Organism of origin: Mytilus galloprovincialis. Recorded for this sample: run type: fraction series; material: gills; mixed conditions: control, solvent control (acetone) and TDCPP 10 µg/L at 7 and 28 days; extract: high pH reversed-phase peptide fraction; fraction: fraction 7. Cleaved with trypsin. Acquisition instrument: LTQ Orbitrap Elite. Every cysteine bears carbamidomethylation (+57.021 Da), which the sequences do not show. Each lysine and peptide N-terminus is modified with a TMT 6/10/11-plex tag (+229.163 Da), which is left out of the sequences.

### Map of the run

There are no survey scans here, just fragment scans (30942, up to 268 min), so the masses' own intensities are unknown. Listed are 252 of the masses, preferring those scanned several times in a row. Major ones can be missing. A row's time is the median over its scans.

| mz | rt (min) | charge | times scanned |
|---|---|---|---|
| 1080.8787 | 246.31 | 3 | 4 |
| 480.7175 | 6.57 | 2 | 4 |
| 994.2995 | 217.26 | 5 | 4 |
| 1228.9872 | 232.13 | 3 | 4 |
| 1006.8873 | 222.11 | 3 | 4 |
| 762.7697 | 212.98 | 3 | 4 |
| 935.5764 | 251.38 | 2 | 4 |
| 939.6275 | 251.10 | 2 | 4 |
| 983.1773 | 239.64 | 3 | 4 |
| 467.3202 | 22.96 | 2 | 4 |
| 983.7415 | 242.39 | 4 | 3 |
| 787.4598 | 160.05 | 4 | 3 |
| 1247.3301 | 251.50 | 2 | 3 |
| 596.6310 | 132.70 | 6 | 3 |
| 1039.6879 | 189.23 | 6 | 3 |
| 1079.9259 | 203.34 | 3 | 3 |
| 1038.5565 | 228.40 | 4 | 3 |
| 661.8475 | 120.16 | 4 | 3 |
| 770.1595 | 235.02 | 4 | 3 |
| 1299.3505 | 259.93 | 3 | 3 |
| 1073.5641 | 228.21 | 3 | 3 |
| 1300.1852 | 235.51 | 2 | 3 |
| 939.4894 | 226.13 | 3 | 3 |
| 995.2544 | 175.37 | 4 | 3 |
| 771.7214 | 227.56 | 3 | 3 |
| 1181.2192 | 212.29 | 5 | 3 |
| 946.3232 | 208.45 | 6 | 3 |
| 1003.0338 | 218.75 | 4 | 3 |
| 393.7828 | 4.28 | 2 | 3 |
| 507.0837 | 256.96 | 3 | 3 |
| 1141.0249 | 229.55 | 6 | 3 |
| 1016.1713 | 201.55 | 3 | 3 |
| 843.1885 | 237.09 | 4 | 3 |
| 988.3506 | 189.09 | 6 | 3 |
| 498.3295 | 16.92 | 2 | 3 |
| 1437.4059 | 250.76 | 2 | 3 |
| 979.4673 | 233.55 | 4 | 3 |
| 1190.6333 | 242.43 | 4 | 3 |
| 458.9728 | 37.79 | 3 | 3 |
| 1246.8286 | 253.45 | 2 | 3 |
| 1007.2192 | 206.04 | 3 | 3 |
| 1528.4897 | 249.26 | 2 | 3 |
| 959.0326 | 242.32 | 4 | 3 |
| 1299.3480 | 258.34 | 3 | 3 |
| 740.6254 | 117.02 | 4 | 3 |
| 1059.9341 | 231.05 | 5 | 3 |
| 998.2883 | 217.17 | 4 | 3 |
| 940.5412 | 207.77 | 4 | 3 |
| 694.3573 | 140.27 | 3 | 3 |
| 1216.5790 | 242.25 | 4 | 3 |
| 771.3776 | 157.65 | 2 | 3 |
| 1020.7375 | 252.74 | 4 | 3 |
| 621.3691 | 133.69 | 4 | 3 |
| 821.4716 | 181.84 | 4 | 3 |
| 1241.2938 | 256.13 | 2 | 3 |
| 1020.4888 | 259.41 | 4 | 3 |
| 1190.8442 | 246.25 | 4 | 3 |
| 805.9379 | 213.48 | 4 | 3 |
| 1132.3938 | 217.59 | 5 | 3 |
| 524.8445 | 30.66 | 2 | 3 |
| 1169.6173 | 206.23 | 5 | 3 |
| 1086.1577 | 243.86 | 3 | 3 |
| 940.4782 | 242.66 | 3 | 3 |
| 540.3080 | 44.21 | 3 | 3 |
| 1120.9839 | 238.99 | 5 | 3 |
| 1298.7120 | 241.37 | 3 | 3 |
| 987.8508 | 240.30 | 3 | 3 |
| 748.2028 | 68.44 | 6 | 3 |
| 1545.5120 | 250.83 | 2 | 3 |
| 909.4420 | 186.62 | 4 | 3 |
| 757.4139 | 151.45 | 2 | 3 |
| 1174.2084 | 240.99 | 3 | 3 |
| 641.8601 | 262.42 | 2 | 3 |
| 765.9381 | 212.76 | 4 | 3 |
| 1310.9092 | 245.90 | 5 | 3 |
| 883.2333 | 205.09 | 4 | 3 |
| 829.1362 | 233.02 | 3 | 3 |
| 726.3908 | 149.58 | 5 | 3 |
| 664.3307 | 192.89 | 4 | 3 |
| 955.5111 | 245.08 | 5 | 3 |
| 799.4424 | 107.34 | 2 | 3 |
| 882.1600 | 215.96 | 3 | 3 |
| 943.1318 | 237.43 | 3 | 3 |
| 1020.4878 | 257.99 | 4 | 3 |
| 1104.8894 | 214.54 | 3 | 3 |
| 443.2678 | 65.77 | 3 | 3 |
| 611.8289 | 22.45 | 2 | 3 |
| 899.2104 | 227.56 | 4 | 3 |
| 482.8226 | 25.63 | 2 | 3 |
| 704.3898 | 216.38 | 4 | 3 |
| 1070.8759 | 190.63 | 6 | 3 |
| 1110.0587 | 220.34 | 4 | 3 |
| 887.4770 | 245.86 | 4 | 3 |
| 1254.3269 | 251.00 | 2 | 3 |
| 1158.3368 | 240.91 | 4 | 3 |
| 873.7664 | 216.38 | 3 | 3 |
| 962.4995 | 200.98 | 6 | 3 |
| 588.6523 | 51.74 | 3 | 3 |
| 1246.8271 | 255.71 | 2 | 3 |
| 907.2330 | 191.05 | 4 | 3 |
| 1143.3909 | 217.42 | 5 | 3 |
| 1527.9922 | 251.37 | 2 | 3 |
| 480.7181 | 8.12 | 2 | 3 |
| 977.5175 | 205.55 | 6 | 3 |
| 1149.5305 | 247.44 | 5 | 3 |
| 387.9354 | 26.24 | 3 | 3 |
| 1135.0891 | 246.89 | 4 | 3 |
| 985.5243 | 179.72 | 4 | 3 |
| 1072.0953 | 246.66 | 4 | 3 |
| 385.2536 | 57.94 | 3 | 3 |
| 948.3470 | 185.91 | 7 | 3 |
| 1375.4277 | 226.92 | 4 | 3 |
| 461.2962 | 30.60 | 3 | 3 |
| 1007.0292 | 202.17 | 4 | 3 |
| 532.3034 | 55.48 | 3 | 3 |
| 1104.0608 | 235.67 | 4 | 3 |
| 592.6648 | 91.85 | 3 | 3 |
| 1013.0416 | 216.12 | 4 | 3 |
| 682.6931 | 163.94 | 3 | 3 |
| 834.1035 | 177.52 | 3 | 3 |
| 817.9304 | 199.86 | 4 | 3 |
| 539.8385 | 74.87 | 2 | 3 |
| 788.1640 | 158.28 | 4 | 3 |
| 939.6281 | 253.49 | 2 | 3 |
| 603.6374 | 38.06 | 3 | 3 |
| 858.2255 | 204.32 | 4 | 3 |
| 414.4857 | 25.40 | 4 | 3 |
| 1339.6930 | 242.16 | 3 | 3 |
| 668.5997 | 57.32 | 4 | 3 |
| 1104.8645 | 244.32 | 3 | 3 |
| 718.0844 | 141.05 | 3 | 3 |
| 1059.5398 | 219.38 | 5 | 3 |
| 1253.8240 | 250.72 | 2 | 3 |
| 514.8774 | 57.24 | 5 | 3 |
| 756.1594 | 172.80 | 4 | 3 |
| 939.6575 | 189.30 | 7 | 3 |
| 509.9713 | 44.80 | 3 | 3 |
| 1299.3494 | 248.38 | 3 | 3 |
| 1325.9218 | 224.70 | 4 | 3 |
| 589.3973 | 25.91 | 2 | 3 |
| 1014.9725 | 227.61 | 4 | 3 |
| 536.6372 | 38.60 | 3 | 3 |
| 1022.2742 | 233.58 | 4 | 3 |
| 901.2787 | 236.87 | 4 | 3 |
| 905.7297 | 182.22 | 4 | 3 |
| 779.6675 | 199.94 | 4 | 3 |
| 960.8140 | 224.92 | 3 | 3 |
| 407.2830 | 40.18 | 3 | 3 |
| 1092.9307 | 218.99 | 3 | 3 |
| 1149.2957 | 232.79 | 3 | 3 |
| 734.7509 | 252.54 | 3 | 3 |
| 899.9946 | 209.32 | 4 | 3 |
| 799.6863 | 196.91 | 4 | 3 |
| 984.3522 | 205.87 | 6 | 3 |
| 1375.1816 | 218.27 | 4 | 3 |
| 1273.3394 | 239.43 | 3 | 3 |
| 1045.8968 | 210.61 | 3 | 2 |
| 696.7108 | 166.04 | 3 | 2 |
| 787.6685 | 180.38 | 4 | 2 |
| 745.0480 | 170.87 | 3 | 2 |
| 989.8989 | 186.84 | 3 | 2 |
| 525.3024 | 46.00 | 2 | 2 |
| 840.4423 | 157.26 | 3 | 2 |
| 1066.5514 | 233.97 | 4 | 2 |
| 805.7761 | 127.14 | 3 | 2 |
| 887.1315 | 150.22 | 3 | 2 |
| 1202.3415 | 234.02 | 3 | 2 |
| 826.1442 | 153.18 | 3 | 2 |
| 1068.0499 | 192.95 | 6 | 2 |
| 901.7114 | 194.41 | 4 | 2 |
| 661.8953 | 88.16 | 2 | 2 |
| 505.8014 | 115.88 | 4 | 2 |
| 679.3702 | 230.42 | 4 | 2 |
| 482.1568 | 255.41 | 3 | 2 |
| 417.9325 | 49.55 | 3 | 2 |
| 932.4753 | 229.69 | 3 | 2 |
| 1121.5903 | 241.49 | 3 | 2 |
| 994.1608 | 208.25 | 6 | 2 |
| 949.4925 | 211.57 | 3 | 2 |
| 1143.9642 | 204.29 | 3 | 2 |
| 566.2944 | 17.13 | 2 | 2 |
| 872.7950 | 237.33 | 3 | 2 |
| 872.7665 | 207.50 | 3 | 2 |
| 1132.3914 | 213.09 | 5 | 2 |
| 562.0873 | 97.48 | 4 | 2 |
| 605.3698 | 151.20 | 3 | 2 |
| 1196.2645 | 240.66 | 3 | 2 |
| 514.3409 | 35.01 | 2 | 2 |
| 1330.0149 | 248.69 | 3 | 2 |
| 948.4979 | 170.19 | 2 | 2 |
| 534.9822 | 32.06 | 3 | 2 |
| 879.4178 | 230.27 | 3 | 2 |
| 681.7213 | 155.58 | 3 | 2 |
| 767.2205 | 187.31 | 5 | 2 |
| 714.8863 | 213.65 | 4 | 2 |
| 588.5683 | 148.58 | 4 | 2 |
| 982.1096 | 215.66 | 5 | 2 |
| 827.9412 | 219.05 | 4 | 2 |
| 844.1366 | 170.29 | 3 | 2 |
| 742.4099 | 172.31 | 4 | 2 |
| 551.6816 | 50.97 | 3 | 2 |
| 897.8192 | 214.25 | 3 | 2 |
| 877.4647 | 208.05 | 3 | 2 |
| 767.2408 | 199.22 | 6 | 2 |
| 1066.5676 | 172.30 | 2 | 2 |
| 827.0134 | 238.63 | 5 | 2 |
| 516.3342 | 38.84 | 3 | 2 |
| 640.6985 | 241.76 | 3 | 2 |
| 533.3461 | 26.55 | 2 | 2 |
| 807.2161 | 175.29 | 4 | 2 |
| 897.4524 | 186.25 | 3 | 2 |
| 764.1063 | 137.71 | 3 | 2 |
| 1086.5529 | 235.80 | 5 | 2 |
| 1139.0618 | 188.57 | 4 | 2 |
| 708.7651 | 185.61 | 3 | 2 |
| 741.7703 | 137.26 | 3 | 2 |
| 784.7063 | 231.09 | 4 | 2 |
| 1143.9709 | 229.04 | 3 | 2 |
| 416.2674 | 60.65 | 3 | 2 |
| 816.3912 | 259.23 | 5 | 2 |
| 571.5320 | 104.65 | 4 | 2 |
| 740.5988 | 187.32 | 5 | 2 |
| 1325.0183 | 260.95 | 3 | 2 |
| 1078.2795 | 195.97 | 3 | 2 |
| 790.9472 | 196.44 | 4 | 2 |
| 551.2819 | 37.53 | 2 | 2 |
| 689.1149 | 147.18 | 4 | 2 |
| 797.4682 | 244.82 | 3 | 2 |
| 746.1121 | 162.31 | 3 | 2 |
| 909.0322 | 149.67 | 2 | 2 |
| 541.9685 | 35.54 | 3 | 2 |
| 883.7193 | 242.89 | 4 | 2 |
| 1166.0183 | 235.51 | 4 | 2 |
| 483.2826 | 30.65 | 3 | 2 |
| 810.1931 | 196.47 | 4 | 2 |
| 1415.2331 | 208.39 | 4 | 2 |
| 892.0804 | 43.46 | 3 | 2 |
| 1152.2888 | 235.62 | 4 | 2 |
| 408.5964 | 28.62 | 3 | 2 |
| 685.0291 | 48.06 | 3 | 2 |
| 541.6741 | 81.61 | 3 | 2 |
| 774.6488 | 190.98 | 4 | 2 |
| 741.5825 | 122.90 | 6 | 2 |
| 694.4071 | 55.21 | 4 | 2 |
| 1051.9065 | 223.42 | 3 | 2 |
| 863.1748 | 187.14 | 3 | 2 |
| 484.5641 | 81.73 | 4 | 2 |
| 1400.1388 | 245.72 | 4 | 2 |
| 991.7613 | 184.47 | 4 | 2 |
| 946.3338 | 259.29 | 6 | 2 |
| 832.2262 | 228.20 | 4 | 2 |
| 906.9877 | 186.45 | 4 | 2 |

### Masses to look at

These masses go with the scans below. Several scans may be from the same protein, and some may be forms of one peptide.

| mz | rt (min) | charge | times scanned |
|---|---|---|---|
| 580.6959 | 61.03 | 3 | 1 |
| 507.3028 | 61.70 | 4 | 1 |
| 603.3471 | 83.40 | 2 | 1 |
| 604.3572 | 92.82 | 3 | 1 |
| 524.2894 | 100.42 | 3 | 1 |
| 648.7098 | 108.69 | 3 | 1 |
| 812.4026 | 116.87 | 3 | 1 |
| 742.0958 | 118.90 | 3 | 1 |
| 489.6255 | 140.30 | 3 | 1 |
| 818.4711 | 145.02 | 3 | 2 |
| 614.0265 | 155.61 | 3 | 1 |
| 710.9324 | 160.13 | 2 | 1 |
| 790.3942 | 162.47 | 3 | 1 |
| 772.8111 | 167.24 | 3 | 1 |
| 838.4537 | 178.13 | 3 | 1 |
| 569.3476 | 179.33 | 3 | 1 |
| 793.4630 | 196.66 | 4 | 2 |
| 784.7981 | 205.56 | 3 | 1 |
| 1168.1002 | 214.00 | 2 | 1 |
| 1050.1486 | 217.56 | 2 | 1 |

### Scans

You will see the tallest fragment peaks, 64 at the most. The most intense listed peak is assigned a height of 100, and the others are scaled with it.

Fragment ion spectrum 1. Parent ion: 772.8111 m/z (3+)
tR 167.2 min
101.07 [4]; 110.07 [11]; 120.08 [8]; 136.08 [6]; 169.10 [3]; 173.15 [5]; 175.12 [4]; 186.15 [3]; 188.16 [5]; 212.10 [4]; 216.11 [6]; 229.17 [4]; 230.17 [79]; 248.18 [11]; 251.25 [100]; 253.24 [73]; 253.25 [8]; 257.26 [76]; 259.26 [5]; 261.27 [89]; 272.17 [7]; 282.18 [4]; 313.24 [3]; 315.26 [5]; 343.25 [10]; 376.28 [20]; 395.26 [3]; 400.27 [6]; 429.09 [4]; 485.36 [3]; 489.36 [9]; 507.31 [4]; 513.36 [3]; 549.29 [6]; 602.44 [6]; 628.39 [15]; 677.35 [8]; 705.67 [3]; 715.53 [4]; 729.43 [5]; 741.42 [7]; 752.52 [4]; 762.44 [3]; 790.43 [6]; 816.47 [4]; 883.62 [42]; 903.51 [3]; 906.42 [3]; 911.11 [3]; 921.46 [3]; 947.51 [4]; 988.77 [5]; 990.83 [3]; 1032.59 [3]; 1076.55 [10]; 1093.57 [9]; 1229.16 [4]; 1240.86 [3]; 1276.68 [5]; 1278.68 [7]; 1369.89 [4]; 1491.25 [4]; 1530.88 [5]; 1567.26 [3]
Best match: LGIDTSMEKPALLLK (prob. 99%)
Protein: Metastasis-associated protein MTA (MGAL_10B092860, A0A8B6DSR0)
Explained peaks: y1 +K (376.28); y2 +L (489.36); y3 +L (602.44); y4 +L (715.53); y6 +PA (883.62); y7 +K (1240.86); b1 +L (343.25); b2 +G (400.27); b3 +I (513.36); b4 +D (628.39); b5 +T (729.43); b6 +S (816.47); b7 +M (947.51); b8 +E (1076.55); b10 +KP (1530.88); a1 (315.26); a3 (485.36); internal PAL (282.18); internal PALL (395.26); cleaved tag (230.17)

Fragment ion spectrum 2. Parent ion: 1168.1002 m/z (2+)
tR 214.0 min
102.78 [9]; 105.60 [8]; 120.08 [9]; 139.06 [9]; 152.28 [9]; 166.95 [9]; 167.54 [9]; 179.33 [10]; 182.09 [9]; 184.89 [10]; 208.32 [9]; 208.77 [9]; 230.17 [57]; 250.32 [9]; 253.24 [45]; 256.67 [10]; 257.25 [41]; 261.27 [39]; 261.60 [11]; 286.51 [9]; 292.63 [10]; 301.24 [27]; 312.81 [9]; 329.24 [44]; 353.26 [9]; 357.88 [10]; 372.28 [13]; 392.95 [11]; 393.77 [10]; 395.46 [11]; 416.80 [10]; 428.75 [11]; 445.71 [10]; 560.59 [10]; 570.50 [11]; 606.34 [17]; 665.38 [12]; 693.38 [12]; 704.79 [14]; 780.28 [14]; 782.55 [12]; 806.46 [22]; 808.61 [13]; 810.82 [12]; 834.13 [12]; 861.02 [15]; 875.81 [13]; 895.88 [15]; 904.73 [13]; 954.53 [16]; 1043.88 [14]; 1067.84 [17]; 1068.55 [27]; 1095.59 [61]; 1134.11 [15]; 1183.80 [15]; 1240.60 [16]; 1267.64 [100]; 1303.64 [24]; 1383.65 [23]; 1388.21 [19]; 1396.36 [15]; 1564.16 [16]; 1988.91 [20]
Best match: VYNSLFDGDASIFAGQVFR (prob. 90%)
Protein: Neurocalcin delta (MGAL_10B050608, A0A8B6G7I8)
Explained peaks: y10 (1095.59); y12 +GD (1267.64); b1 +V (329.24); b3 +YN (606.34); b4 +S (693.38); b5 +L (806.46); b7 +FD (1068.55); b9 +GD (1240.60); a1 (301.24); a4 (665.38); immonium F (120.08); cleaved tag (230.17)

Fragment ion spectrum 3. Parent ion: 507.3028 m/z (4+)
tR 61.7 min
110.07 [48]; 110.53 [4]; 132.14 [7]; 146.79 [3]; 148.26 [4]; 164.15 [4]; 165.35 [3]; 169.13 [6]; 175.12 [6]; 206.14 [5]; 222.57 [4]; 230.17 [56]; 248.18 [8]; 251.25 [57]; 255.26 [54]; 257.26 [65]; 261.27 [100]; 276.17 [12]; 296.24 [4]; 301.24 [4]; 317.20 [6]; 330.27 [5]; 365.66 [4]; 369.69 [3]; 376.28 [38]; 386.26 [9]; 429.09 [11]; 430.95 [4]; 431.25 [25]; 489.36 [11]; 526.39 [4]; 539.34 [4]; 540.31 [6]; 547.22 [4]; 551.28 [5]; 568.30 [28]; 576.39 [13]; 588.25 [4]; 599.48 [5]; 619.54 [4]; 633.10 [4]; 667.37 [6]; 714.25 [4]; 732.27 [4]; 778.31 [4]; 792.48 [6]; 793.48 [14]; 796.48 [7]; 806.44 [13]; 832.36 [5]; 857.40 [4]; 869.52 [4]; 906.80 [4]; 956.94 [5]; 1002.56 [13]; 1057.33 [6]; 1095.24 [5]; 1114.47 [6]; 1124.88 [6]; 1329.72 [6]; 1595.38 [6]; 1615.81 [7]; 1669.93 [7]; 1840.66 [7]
Best match: SNHVKPVDDSIK (prob. 99%)
Protein: WD repeat-containing protein 20 (MGAL_10B033601, A0A8B6DRG6)
Explained peaks: y1 +K (376.28); y2 +I (489.36); y3 +S (576.39); y5 +DD (806.44); y7 +PV (1002.56); b1 +S (317.20); b2 +N (431.25); b3 +H (568.30); b4 +V (667.37); b3-17 (551.28); a3 (540.31); immonium H (110.07); cleaved tag (230.17)

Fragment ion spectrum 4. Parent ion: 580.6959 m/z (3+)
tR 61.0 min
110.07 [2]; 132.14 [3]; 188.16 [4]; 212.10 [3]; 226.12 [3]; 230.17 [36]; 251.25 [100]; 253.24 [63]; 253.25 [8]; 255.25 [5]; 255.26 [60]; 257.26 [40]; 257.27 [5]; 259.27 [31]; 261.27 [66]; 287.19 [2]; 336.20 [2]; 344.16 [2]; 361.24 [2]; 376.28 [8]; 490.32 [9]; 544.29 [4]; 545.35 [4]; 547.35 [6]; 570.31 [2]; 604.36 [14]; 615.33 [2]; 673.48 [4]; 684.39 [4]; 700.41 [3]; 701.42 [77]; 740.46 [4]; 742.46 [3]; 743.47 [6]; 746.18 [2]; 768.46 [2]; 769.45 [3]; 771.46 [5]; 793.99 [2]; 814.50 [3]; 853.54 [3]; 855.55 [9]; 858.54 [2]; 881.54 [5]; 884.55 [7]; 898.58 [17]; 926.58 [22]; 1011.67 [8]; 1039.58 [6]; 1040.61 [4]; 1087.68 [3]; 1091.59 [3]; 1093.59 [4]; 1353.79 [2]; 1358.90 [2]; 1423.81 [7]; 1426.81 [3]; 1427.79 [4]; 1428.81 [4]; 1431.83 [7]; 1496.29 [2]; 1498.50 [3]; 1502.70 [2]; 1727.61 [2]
Best match: GGKPGAIPNNK (prob. 99%)
Protein: Sperm-associated antigen 17 (MGAL_10B059837, A0A8B6EU46)
Explained peaks: y1 +K (376.28); y2 +N (490.32); y3 +N (604.36); y4 +P (701.42); y5 +I (814.50); b1 +G (287.19); b5 (855.55); b6 +A (926.58); y4-17 (684.39); a3 (673.48); a6 (898.58); internal PGA (226.12); cleaved tag (230.17)

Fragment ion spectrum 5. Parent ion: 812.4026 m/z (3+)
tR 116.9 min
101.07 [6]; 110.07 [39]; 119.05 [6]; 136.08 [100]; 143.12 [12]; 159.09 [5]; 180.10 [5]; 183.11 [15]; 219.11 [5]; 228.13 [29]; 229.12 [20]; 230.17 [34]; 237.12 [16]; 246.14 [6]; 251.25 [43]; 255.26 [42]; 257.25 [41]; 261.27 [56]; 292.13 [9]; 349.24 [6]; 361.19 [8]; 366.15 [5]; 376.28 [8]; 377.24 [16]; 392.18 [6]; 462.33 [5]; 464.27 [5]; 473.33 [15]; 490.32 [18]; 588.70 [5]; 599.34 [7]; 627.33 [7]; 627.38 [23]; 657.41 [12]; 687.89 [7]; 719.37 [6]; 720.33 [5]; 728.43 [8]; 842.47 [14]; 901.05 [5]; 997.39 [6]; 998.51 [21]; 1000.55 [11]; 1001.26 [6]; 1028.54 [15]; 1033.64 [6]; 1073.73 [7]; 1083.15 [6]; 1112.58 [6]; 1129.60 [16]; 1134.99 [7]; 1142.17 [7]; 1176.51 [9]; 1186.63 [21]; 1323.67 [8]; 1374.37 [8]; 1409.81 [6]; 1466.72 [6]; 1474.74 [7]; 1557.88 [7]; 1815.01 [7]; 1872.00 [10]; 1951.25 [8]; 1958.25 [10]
Best match: FIHTNWTGHGGNVSSTTYQV (prob. 99%)
Protein: 6-phosphogluconate dehydrogenase, decarboxylating (MGAL_10B021916, A0A8B6H4C2)
Explained peaks: y2 +QV (246.14); b1 +F (377.24); b2 +I (490.32); b3 +H (627.38); b4 +T (728.43); b5 +N (842.47); b6 +W (1028.54); b7 +T (1129.60); b8 +G (1186.63); b9 +H (1323.67); b11^2+ +GG (719.37); y2-18 (228.13); y2-17 (229.12); y3-17 (392.18); b7-17 (1112.58); a1 (349.24); a2 (462.33); a6 (1000.55); internal HGGN (366.15); immonium Q (101.07); immonium H (110.07); immonium Y (136.08); immonium W (159.09); cleaved tag (230.17)

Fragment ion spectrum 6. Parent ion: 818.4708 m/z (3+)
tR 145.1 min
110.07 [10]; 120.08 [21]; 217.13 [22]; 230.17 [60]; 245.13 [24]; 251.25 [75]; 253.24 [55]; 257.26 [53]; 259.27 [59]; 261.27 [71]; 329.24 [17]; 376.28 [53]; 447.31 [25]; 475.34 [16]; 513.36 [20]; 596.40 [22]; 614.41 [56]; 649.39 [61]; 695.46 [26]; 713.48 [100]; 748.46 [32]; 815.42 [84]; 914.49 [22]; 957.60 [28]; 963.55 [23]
Best match: VIATVPFIPGHECAGTVVK (prob. 90%)
Protein: Enoyl reductase (ER) domain-containing protein (MGAL_10B049212, A0A8B6FNZ7)
Explained peaks: y1 +K (376.28); y2 +V (475.34); y7 (963.55); b1 +V (329.24); b3 +IA (513.36); b4 +T (614.41); b5 +V (713.48); b7 +PF (957.60); b4-18 (596.40); b5-18 (695.46); immonium H (110.07); immonium F (120.08); cleaved tag (230.17)

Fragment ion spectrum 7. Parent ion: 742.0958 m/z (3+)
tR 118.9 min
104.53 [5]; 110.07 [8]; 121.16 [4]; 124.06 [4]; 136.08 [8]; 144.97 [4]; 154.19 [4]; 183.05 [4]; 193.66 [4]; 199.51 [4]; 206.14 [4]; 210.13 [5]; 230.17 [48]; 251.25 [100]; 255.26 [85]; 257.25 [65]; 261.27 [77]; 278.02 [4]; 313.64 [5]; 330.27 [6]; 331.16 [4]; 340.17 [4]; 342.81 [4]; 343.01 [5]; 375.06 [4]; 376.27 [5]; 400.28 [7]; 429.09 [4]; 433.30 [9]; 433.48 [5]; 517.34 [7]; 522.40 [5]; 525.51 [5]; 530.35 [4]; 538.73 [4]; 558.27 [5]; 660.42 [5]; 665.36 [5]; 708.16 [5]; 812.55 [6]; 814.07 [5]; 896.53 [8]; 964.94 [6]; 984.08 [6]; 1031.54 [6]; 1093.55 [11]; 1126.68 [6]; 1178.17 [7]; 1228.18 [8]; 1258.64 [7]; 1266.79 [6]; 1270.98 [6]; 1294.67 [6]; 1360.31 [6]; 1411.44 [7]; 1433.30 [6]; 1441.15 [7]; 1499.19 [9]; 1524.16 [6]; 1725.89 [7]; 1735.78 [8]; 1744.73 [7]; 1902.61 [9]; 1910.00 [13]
Best match: IGVGCYVDKNNLGK (prob. 90%)
Protein: Vitellogenin domain-containing protein (MGAL_10B076141, A0A8B6HLJ4)
Explained peaks: y1 +K (376.27); y2 +G (433.30); y4 +NL (660.42); b2 +IG (400.28); b8 (1093.55); immonium Y (136.08); cleaved tag (230.17)

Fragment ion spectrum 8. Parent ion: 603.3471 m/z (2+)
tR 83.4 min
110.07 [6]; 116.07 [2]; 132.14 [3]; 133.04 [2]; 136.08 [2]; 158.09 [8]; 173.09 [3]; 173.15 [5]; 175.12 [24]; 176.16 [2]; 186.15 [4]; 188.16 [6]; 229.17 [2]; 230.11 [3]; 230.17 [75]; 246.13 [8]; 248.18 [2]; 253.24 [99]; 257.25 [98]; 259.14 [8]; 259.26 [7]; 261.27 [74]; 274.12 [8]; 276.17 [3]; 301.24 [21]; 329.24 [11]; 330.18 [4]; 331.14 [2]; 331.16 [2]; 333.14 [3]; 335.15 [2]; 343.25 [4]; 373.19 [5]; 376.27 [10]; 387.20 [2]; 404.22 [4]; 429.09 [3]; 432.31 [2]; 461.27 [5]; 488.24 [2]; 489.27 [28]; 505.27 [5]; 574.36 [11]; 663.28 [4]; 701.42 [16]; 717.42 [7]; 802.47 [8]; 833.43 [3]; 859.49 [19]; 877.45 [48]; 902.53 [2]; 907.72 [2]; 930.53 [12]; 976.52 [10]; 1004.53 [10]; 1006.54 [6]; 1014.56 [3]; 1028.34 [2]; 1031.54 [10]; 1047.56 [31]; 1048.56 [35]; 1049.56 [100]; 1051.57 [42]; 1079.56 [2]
Best match: VCIVTGATR (prob. 90%); VCLVTGATR (prob. 5%)
These differ only by I and L, which have the same mass.
Protein: Dehydrogenase/reductase SDR family member 1 (MGAL_10B080581, A0A8B6BVJ9)
Explained peaks for the leading candidate: y1 +R (175.12); y2 +T (276.17); y4 +GA (404.22); y5 +T (505.27); y7 +IV (717.42); y8 +C (877.45); b1 +V (329.24); b2 +C (489.27); b4 +IV (701.42); b5 +T (802.47); b6 +G (859.49); b7 +A (930.53); y1-17 (158.09); y2-17 (259.14); y3-17 (330.18); y4-17 (387.20); y5-17 (488.24); a1 (301.24); a2 (461.27); a3 (574.36); a7 (902.53); internal TGA (230.11); internal TGAT (331.16); internal CIV (373.19); immonium C(cam) (133.04); cleaved tag (230.17)

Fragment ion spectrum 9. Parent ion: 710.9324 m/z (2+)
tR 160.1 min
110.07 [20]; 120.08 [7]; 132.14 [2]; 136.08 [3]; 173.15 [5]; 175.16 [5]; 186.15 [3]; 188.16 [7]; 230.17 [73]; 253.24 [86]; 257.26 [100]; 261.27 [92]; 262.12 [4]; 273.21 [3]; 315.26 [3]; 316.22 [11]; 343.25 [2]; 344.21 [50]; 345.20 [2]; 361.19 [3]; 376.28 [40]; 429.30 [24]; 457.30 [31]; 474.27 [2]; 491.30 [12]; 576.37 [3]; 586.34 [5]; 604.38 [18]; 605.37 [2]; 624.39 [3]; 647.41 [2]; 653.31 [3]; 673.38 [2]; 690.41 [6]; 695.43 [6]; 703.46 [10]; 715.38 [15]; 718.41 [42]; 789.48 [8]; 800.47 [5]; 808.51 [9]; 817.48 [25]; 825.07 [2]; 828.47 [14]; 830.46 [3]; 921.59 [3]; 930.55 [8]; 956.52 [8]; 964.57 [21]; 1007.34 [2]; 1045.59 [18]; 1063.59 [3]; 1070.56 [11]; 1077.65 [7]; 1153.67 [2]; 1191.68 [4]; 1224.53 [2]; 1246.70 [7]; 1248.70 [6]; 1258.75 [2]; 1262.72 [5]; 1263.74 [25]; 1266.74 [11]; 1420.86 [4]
Best match: NIFNVLDK (prob. 99%)
Protein: Neurocalcin delta (MGAL_10B050608, A0A8B6G7I8)
Explained peaks: y1 +K (376.28); y2 +D (491.30); y4 +VL (703.46); y6 +FN (964.57); y7 +I (1077.65); b1 +N (344.21); b2 +I (457.30); b4 +FN (718.41); b5 +V (817.48); b6 +L (930.55); b7 +D (1045.59); y2-17 (474.27); y5-17 (800.47); a1 (316.22); a2 (429.30); a3 (576.37); a4 (690.41); a5 (789.48); p (1420.86); internal FNV (361.19); immonium F (120.08); cleaved tag (230.17)
Further peaks fit a co-eluting peptide: NIEELQNHILAFTK, 3+, precursor 710.08. Ions: b3 (586.34); y3 (624.39); y4 (695.43); b4 (715.38); y5 (808.51); b5 (828.47); b6 (956.52); b7 (1070.56)

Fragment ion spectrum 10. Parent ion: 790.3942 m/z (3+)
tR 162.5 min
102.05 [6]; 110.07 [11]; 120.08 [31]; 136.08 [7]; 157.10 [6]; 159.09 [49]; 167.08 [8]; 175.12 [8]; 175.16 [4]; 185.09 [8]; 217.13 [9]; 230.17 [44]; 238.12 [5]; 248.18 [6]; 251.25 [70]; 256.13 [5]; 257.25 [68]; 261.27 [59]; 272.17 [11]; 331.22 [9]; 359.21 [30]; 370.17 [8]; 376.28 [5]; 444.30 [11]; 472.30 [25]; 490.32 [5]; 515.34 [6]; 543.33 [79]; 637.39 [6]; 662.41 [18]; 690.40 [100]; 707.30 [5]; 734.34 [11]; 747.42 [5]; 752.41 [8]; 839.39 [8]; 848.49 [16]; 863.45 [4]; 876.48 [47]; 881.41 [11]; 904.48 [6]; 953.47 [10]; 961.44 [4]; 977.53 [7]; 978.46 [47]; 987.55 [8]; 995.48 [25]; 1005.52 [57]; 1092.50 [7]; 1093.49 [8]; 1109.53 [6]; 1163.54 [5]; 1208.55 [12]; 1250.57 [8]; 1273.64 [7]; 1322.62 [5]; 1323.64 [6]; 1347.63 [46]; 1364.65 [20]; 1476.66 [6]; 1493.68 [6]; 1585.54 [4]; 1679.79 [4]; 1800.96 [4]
Best match: EIAFWEPSANPFYCRPR (prob. 99%)
Protein: BTB/POZ domain-containing protein 8 (MGAL_10B014143, A0A8B6EPL8)
Explained peaks: y1 +R (175.12); y2 +P (272.17); y7 (995.48); y8 +N (1109.53); y11 +PSA (1364.65); y12 +E (1493.68); y13 +W (1679.79); b1 +E (359.21); b2 +I (472.30); b3 +A (543.33); b4 +F (690.40); b5 +W (876.48); b6 +E (1005.52); y5-17 (734.34); y6-17 (881.41); y7-17 (978.46); y8-17 (1092.50); y9-17 (1163.54); y10-17 (1250.57); y11-17 (1347.63); y12-17 (1476.66); a1 (331.22); a2 (444.30); a3 (515.34); a4 (662.41); a5 (848.49); a6 (977.53); internal PS-28 (157.10); internal PS-18 (167.08); internal PS (185.09); internal PSA-18 (238.12); internal PSA (256.13); internal PSAN (370.17); immonium E (102.05); immonium F (120.08); immonium Y (136.08); immonium W (159.09); cleaved tag (230.17)

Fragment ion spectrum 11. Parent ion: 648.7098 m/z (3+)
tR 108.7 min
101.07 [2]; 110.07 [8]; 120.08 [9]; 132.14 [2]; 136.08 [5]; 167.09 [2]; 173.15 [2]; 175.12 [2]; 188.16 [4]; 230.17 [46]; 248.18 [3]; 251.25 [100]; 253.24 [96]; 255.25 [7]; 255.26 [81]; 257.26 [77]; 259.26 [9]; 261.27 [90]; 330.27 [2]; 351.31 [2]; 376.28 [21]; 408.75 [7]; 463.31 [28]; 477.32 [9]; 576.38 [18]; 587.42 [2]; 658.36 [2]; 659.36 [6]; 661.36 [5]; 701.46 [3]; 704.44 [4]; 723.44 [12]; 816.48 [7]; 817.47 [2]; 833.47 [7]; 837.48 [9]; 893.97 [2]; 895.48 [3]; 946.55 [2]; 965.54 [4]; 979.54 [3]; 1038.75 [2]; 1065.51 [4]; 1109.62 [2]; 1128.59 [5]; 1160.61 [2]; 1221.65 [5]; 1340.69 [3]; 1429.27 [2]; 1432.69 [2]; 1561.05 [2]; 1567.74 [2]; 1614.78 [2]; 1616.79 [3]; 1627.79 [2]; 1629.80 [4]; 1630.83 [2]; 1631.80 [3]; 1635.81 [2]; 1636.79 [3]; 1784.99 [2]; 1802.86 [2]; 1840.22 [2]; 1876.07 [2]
Best match: KNDYQNFLSK (prob. 90%)
Protein: Uncharacterized protein (MGAL_10B092277A, A0A8B6DA98)
Explained peaks: y1 +K (376.28); y2 +S (463.31); y3 +L (576.38); y4 +F (723.44); y5 +N (837.48); y6 +Q (965.54); y7 +Y (1128.59); b1 +K (587.42); b2 +N (701.46); b3 +D (816.48); b3^2+ (408.75); b4 +Y (979.54); b6 +QN (1221.65); y9-17 (1340.69); immonium Q (101.07); immonium F (120.08); immonium Y (136.08)

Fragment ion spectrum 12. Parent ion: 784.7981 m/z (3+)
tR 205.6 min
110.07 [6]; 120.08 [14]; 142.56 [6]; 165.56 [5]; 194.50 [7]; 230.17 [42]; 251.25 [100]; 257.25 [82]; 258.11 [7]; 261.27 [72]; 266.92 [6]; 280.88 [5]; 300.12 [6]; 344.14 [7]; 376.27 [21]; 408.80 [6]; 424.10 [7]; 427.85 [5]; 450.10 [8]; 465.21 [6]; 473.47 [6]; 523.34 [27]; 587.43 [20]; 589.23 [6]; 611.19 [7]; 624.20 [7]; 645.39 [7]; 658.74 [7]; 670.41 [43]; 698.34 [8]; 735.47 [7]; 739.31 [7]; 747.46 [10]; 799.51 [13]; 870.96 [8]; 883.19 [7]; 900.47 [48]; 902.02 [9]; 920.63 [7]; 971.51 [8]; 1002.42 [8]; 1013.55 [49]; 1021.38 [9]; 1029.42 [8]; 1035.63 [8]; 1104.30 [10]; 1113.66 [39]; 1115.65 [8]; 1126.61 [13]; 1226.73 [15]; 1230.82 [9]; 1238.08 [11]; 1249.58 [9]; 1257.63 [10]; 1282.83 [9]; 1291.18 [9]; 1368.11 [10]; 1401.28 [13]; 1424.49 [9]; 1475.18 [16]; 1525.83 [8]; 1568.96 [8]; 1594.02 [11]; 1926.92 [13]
Best match: KPDLSNLLLDDFFK (prob. 99%)
Protein: 6-phosphogluconate dehydrogenase, decarboxylating (MGAL_10B021916, A0A8B6H4C2)
Explained peaks: y1 +K (376.27); y2 +F (523.34); y3 +F (670.41); y5 +DD (900.47); y6 +L (1013.55); b1 +K (587.43); b3 +PD (799.51); b6 +LSN (1113.66); b7 +L (1226.73); internal LDD (344.14); immonium F (120.08); cleaved tag (230.17)

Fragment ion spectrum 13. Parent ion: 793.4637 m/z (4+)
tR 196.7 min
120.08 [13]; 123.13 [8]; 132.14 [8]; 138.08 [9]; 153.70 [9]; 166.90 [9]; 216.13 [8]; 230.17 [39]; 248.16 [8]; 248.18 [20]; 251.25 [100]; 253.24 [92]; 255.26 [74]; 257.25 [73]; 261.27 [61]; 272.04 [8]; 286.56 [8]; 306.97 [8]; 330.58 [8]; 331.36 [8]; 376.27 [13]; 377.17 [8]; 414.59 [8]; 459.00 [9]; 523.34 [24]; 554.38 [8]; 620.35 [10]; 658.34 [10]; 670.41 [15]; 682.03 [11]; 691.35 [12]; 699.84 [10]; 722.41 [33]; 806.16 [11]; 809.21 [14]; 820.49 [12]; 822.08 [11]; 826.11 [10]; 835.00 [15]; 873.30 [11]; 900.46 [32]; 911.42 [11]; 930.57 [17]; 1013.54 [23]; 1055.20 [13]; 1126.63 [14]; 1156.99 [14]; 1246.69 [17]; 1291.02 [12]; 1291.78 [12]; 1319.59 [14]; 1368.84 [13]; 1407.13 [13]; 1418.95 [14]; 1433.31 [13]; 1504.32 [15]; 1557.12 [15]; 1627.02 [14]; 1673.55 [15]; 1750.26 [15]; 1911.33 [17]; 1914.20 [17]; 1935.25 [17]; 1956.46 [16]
Relative to scan 12, the neutral mass is about 818.45 Da heavier. Shared peaks include that scan's y1, y2, y3, y5 and y6.
Best match: QAFDKKPDLSNLLLDDFFK (prob. 90%)
Protein: 6-phosphogluconate dehydrogenase, decarboxylating (MGAL_10B021916, A0A8B6H4C2)
Explained peaks: y1 +K (376.27); y2 +F (523.34); y3 +F (670.41); y5 +DD (900.46); y6 +L (1013.54); y7 +L (1126.63); b4 (691.35); immonium F (120.08); cleaved tag (230.17)

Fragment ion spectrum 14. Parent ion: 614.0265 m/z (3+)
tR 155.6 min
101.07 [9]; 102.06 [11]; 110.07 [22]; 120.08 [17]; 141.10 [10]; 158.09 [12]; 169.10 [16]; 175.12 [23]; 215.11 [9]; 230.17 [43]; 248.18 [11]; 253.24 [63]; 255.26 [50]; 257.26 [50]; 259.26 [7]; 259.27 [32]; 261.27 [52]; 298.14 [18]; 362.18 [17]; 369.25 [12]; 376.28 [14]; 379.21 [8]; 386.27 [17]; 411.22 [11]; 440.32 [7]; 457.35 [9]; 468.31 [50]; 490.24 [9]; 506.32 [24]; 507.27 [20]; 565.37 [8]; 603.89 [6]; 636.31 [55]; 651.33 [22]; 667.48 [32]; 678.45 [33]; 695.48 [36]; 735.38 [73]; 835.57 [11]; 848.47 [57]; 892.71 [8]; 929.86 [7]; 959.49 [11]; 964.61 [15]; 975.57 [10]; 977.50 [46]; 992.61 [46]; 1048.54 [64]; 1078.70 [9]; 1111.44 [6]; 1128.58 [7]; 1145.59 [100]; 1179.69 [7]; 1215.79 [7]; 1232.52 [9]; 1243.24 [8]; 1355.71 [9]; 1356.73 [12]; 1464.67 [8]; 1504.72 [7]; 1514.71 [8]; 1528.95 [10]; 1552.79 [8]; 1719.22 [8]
Best match: RVPLPAELVEQFGR (prob. 99%)
Protein: Nuclear pore complex protein Nup155 (MGAL_10B005995, A0A8B6DAY6)
Explained peaks: y1 +R (175.12); y3 +FG (379.21); y4 +Q (507.27); y5 +E (636.31); y6 +V (735.38); y7 +L (848.47); y8 +E (977.50); y9 +A (1048.54); y10 +P (1145.59); y12 +PL (1355.71); b1 +R (386.27); b4 +VPL (695.48); b7 +PAE (992.61); y1-17 (158.09); y2-17 (215.11); y3-17 (362.18); y4-17 (490.24); y8-18 (959.49); y10-17 (1128.58); b2-17 (468.31); b3-17 (565.37); b4-17 (678.45); b7-17 (975.57); a2 (457.35); a4 (667.48); a7 (964.61); internal PA-28 (141.10); internal PA (169.10); internal PAE (298.14); internal LPAE (411.22); immonium Q (101.07); immonium E (102.06); immonium F (120.08); cleaved tag (230.17); y12 isotope (1356.73)

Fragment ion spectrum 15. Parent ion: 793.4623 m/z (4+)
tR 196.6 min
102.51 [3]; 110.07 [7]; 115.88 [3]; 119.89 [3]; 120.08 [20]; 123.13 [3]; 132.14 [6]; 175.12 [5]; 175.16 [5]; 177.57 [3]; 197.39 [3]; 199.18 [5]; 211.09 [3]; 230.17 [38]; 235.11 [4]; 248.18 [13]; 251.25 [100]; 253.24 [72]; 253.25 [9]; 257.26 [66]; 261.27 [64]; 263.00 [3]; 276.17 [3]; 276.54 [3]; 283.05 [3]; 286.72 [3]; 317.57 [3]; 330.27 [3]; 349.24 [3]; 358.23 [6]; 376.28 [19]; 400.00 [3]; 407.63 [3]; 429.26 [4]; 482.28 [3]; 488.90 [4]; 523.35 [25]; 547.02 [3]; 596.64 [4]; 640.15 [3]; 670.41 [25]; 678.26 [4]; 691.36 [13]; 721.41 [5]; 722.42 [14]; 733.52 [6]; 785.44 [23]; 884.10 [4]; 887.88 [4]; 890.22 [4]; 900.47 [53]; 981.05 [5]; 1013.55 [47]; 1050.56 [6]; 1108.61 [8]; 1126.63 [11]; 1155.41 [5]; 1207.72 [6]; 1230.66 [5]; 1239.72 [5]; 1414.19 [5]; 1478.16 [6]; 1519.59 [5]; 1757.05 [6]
The same precursor as scan 13 and at about the same time. Recurring here: scan 13's b4, y1, y2, y3, y5, y6 and y7.
Best match: QAFDKKPDLSNLLLDDFFK (prob. 99%)
Protein: 6-phosphogluconate dehydrogenase, decarboxylating (MGAL_10B021916, A0A8B6H4C2)
Explained peaks: y1 +K (376.28); y2 +F (523.35); y3 +F (670.41); y4 +D (785.44); y5 +D (900.47); y6 +L (1013.55); y7 +L (1126.63); y8 +L (1239.72); b1 +Q (358.23); b2 +A (429.26); b4 +FD (691.36); immonium F (120.08); cleaved tag (230.17)

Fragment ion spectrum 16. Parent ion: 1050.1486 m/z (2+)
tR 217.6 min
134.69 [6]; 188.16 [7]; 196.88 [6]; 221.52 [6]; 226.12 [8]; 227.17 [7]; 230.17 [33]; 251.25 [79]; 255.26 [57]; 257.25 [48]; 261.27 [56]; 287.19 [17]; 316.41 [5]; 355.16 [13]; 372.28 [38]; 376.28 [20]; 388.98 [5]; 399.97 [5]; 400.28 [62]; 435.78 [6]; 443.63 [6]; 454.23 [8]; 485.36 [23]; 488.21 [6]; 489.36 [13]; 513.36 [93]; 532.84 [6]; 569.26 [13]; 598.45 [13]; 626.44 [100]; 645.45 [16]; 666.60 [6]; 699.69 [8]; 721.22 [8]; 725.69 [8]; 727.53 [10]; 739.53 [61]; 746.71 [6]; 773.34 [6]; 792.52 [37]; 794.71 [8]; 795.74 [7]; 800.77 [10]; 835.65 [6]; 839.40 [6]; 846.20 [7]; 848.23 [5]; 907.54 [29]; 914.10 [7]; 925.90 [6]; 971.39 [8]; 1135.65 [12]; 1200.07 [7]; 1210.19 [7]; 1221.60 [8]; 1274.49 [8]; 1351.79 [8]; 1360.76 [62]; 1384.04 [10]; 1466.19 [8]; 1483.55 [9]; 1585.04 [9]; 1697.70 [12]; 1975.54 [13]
Best match: GLILLPQEVDFGVLK (prob. 99%)
Protein: Sperm-associated antigen 17 (MGAL_10B059837, A0A8B6EU46)
Explained peaks: y1 +K (376.28); y2 +L (489.36); y4 +GV (645.45); y5 +F (792.52); y6 +D (907.54); y8 +EV (1135.65); y10 +PQ (1360.76); b1 +G (287.19); b2 +L (400.28); b3 +I (513.36); b4 +L (626.44); b5 +L (739.53); a2 (372.28); a3 (485.36); a4 (598.45); internal PQ (226.12); internal LI (227.17); internal PQE (355.16); internal PQEV (454.23); internal PQEVD (569.26); cleaved tag (230.17)

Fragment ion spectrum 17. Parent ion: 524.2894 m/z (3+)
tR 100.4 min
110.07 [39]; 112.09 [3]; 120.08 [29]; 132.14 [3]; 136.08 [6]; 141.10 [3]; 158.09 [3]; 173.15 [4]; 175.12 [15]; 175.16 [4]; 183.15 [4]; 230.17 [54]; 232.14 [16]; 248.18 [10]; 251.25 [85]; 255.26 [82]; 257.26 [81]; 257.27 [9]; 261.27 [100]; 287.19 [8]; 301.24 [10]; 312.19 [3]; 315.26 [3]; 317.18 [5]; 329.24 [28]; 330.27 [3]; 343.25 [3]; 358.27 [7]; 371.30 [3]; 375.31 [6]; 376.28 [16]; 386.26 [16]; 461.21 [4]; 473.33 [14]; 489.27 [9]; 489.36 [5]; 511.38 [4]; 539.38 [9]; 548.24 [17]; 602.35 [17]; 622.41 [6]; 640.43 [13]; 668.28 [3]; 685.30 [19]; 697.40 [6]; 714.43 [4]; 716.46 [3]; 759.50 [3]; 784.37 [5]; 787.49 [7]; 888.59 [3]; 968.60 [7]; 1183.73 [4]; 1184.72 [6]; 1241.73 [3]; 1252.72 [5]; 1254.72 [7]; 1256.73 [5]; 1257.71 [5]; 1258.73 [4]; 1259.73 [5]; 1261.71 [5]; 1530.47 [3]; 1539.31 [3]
Best match: VPLTFVHSNDGR (prob. 99%)
Protein: Vitellogenin domain-containing protein (MGAL_10B076141, A0A8B6HLJ4)
Explained peaks: y1 +R (175.12); y2 +G (232.14); y4 +ND (461.21); y5 +S (548.24); y6 +H (685.30); y7 +V (784.37); b1 +V (329.24); b3 +PL (539.38); b4 +T (640.43); b5 +F (787.49); y1-17 (158.09); y6-17 (668.28); b4-18 (622.41); a1 (301.24); a3 (511.38); a5 (759.50); internal PLT (312.19); immonium H (110.07); immonium R-17 (112.09); immonium F (120.08); cleaved tag (230.17)

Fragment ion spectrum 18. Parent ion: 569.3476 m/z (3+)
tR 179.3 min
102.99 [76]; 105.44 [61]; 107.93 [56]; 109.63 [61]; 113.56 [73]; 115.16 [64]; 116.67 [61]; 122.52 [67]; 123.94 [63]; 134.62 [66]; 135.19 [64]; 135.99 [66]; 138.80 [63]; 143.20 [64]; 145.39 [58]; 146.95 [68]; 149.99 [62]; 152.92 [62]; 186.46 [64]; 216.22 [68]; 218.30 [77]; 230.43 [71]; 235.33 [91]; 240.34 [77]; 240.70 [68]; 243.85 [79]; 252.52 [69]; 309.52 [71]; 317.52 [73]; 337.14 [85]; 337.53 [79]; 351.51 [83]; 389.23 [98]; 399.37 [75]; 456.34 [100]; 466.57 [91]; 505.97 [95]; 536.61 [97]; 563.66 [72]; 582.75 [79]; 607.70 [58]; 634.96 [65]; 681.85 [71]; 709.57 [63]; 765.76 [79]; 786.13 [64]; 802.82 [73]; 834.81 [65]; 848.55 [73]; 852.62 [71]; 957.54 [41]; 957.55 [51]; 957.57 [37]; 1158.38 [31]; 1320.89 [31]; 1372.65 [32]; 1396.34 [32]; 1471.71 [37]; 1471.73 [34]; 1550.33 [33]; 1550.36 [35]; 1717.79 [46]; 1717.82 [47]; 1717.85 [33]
Best match: unassigned

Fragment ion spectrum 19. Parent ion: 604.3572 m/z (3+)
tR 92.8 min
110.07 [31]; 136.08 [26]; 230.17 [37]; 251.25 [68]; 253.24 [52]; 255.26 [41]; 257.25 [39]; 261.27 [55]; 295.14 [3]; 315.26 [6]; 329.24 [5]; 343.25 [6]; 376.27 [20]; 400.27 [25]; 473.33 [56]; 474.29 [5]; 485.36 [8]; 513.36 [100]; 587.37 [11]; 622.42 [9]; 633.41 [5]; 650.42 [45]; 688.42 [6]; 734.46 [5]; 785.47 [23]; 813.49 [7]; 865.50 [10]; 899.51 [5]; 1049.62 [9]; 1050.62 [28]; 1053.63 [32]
Best match: VAIHYVNPTNPK (prob. 99%)
Protein: mRNA export factor (MGAL_10B068735, A0A8B6E2J0)
Explained peaks: y1 +K (376.27); y2 +P (473.33); y3 +N (587.37); y4 +T (688.42); y5 +P (785.47); y6 +N (899.51); b1 +V (329.24); b2 +A (400.27); b3 +I (513.36); b4 +H (650.42); b5 +Y (813.49); a3 (485.36); a4 (622.42); immonium Y (136.08); cleaved tag (230.17)

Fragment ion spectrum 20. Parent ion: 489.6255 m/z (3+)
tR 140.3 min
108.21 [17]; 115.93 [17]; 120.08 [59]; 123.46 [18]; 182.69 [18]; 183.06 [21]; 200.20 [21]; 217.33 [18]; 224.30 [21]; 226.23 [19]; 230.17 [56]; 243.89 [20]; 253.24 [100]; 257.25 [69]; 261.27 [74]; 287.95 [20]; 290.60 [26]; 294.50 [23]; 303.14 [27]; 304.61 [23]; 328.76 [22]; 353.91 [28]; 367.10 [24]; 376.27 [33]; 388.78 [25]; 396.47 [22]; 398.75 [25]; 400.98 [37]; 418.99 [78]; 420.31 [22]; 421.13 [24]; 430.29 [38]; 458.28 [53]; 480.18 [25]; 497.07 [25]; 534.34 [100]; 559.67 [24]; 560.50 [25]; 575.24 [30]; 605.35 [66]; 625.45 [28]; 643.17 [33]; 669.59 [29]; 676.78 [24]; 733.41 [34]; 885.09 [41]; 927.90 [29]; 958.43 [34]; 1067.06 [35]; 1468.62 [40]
Best match: DIFQSISAK (prob. 95%)
Protein: 6-phosphogluconate dehydrogenase, decarboxylating (MGAL_10B021916, A0A8B6H4C2)
Explained peaks: y1 +K (376.27); y3 +SA (534.34); b2 +DI (458.28); b3 +F (605.35); b4 +Q (733.41); a2 (430.29); immonium F (120.08); cleaved tag (230.17)

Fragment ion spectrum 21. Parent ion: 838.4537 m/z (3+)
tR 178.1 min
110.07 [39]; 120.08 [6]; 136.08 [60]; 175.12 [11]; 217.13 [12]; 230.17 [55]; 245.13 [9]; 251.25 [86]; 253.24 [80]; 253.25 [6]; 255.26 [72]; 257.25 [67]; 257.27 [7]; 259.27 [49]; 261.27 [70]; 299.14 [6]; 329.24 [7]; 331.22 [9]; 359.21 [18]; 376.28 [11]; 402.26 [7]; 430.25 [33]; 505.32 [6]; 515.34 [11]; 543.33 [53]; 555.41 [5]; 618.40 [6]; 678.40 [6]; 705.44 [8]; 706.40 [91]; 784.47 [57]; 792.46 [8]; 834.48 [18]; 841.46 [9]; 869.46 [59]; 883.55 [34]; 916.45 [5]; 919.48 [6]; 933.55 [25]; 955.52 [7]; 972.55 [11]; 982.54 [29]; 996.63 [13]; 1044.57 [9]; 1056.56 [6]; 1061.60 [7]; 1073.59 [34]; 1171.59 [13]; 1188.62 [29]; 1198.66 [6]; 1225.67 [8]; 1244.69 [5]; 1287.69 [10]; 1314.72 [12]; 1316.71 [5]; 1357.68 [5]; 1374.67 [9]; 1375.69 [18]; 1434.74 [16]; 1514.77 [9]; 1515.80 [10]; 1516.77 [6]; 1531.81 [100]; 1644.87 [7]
Best match: EAIYYLPFVDTYYNKR (prob. 99%)
Protein: Sperm-associated antigen 17 (MGAL_10B059837, A0A8B6EU46)
Explained peaks: y1 +R (175.12); y5 (972.55); y6 +T (1073.59); y7 +D (1188.62); y8 +V (1287.69); y10 +PF (1531.81); b1 +E (359.21); b2 +A (430.25); b3 +I (543.33); b4 +Y (706.40); b5 +Y (869.46); b6 +L (982.54); y4-17 (792.46); y5-17 (955.52); y6-17 (1056.56); y7-17 (1171.59); y10-17 (1514.77); a1 (331.22); a2 (402.26); a3 (515.34); a4 (678.40); a5 (841.46); internal PF-28 (217.13); internal PF (245.13); immonium F (120.08); immonium Y (136.08); cleaved tag (230.17)

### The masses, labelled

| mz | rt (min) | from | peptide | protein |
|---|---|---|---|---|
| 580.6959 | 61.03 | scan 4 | GGKPGAIPNNK | Sperm-associated antigen 17 (A0A8B6EU46) |
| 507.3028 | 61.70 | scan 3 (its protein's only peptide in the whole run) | SNHVKPVDDSIK | WD repeat-containing protein 20 (A0A8B6DRG6) (rests on one peptide) |
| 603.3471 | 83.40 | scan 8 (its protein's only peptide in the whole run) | VCIVTGATR | Dehydrogenase/reductase SDR family member 1 (A0A8B6BVJ9) (rests on one peptide) |
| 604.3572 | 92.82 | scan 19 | VAIHYVNPTNPK | mRNA export factor (A0A8B6E2J0) |
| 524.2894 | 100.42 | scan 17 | VPLTFVHSNDGR | Vitellogenin domain-containing protein (A0A8B6HLJ4) |
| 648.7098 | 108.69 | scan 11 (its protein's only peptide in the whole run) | KNDYQNFLSK | Uncharacterized protein (A0A8B6DA98) (rests on one peptide) |
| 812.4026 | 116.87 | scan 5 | FIHTNWTGHGGNVSSTTYQV | 6-phosphogluconate dehydrogenase, decarboxylating (A0A8B6H4C2) |
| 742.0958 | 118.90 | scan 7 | IGVGCYVDKNNLGK | Vitellogenin domain-containing protein (A0A8B6HLJ4) |
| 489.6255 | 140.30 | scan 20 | DIFQSISAK | 6-phosphogluconate dehydrogenase, decarboxylating (A0A8B6H4C2) |
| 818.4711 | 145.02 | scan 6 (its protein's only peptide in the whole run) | VIATVPFIPGHECAGTVVK | Enoyl reductase (ER) domain-containing protein (A0A8B6FNZ7) (rests on one peptide) |
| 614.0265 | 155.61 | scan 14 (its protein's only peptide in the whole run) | RVPLPAELVEQFGR | Nuclear pore complex protein Nup155 (A0A8B6DAY6) (rests on one peptide) |
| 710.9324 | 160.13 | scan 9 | NIFNVLDK | Neurocalcin delta (A0A8B6G7I8) |
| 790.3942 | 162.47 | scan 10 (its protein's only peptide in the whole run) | EIAFWEPSANPFYCRPR | BTB/POZ domain-containing protein 8 (A0A8B6EPL8) (rests on one peptide) |
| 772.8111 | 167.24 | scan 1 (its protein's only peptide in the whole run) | LGIDTSMEKPALLLK | Metastasis-associated protein MTA (A0A8B6DSR0) (rests on one peptide) |
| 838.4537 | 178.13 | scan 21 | EAIYYLPFVDTYYNKR | Sperm-associated antigen 17 (A0A8B6EU46) |
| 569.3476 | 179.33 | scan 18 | no label | - |
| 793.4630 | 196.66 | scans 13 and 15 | QAFDKKPDLSNLLLDDFFK | 6-phosphogluconate dehydrogenase, decarboxylating (A0A8B6H4C2) |
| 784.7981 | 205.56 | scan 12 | KPDLSNLLLDDFFK | 6-phosphogluconate dehydrogenase, decarboxylating (A0A8B6H4C2) |
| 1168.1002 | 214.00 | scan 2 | VYNSLFDGDASIFAGQVFR | Neurocalcin delta (A0A8B6G7I8) |
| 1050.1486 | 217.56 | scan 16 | GLILLPQEVDFGVLK | Sperm-associated antigen 17 (A0A8B6EU46) |

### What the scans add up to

- Scans 2 and 9: 2 peptides of Neurocalcin delta (MGAL_10B050608, A0A8B6G7I8). These scans cover residues 57-75 and 154-161 of its 194 residues.
- Scans 4, 16 and 21: 3 peptides of Sperm-associated antigen 17 (MGAL_10B059837, A0A8B6EU46). These scans cover residues 833-848, 2115-2125 and 2158-2172 of its 2310 residues.
- Scans 5, 12, 13, 15 and 20: 4 peptides of 6-phosphogluconate dehydrogenase, decarboxylating (MGAL_10B021916, A0A8B6H4C2). These scans cover residues 202-210, 424-442 and 510-529 of its 529 residues.
- Scans 7 and 17: 2 peptides of Vitellogenin domain-containing protein (MGAL_10B076141, A0A8B6HLJ4). These scans cover residues 299-310 and 475-488 of its 1620 residues.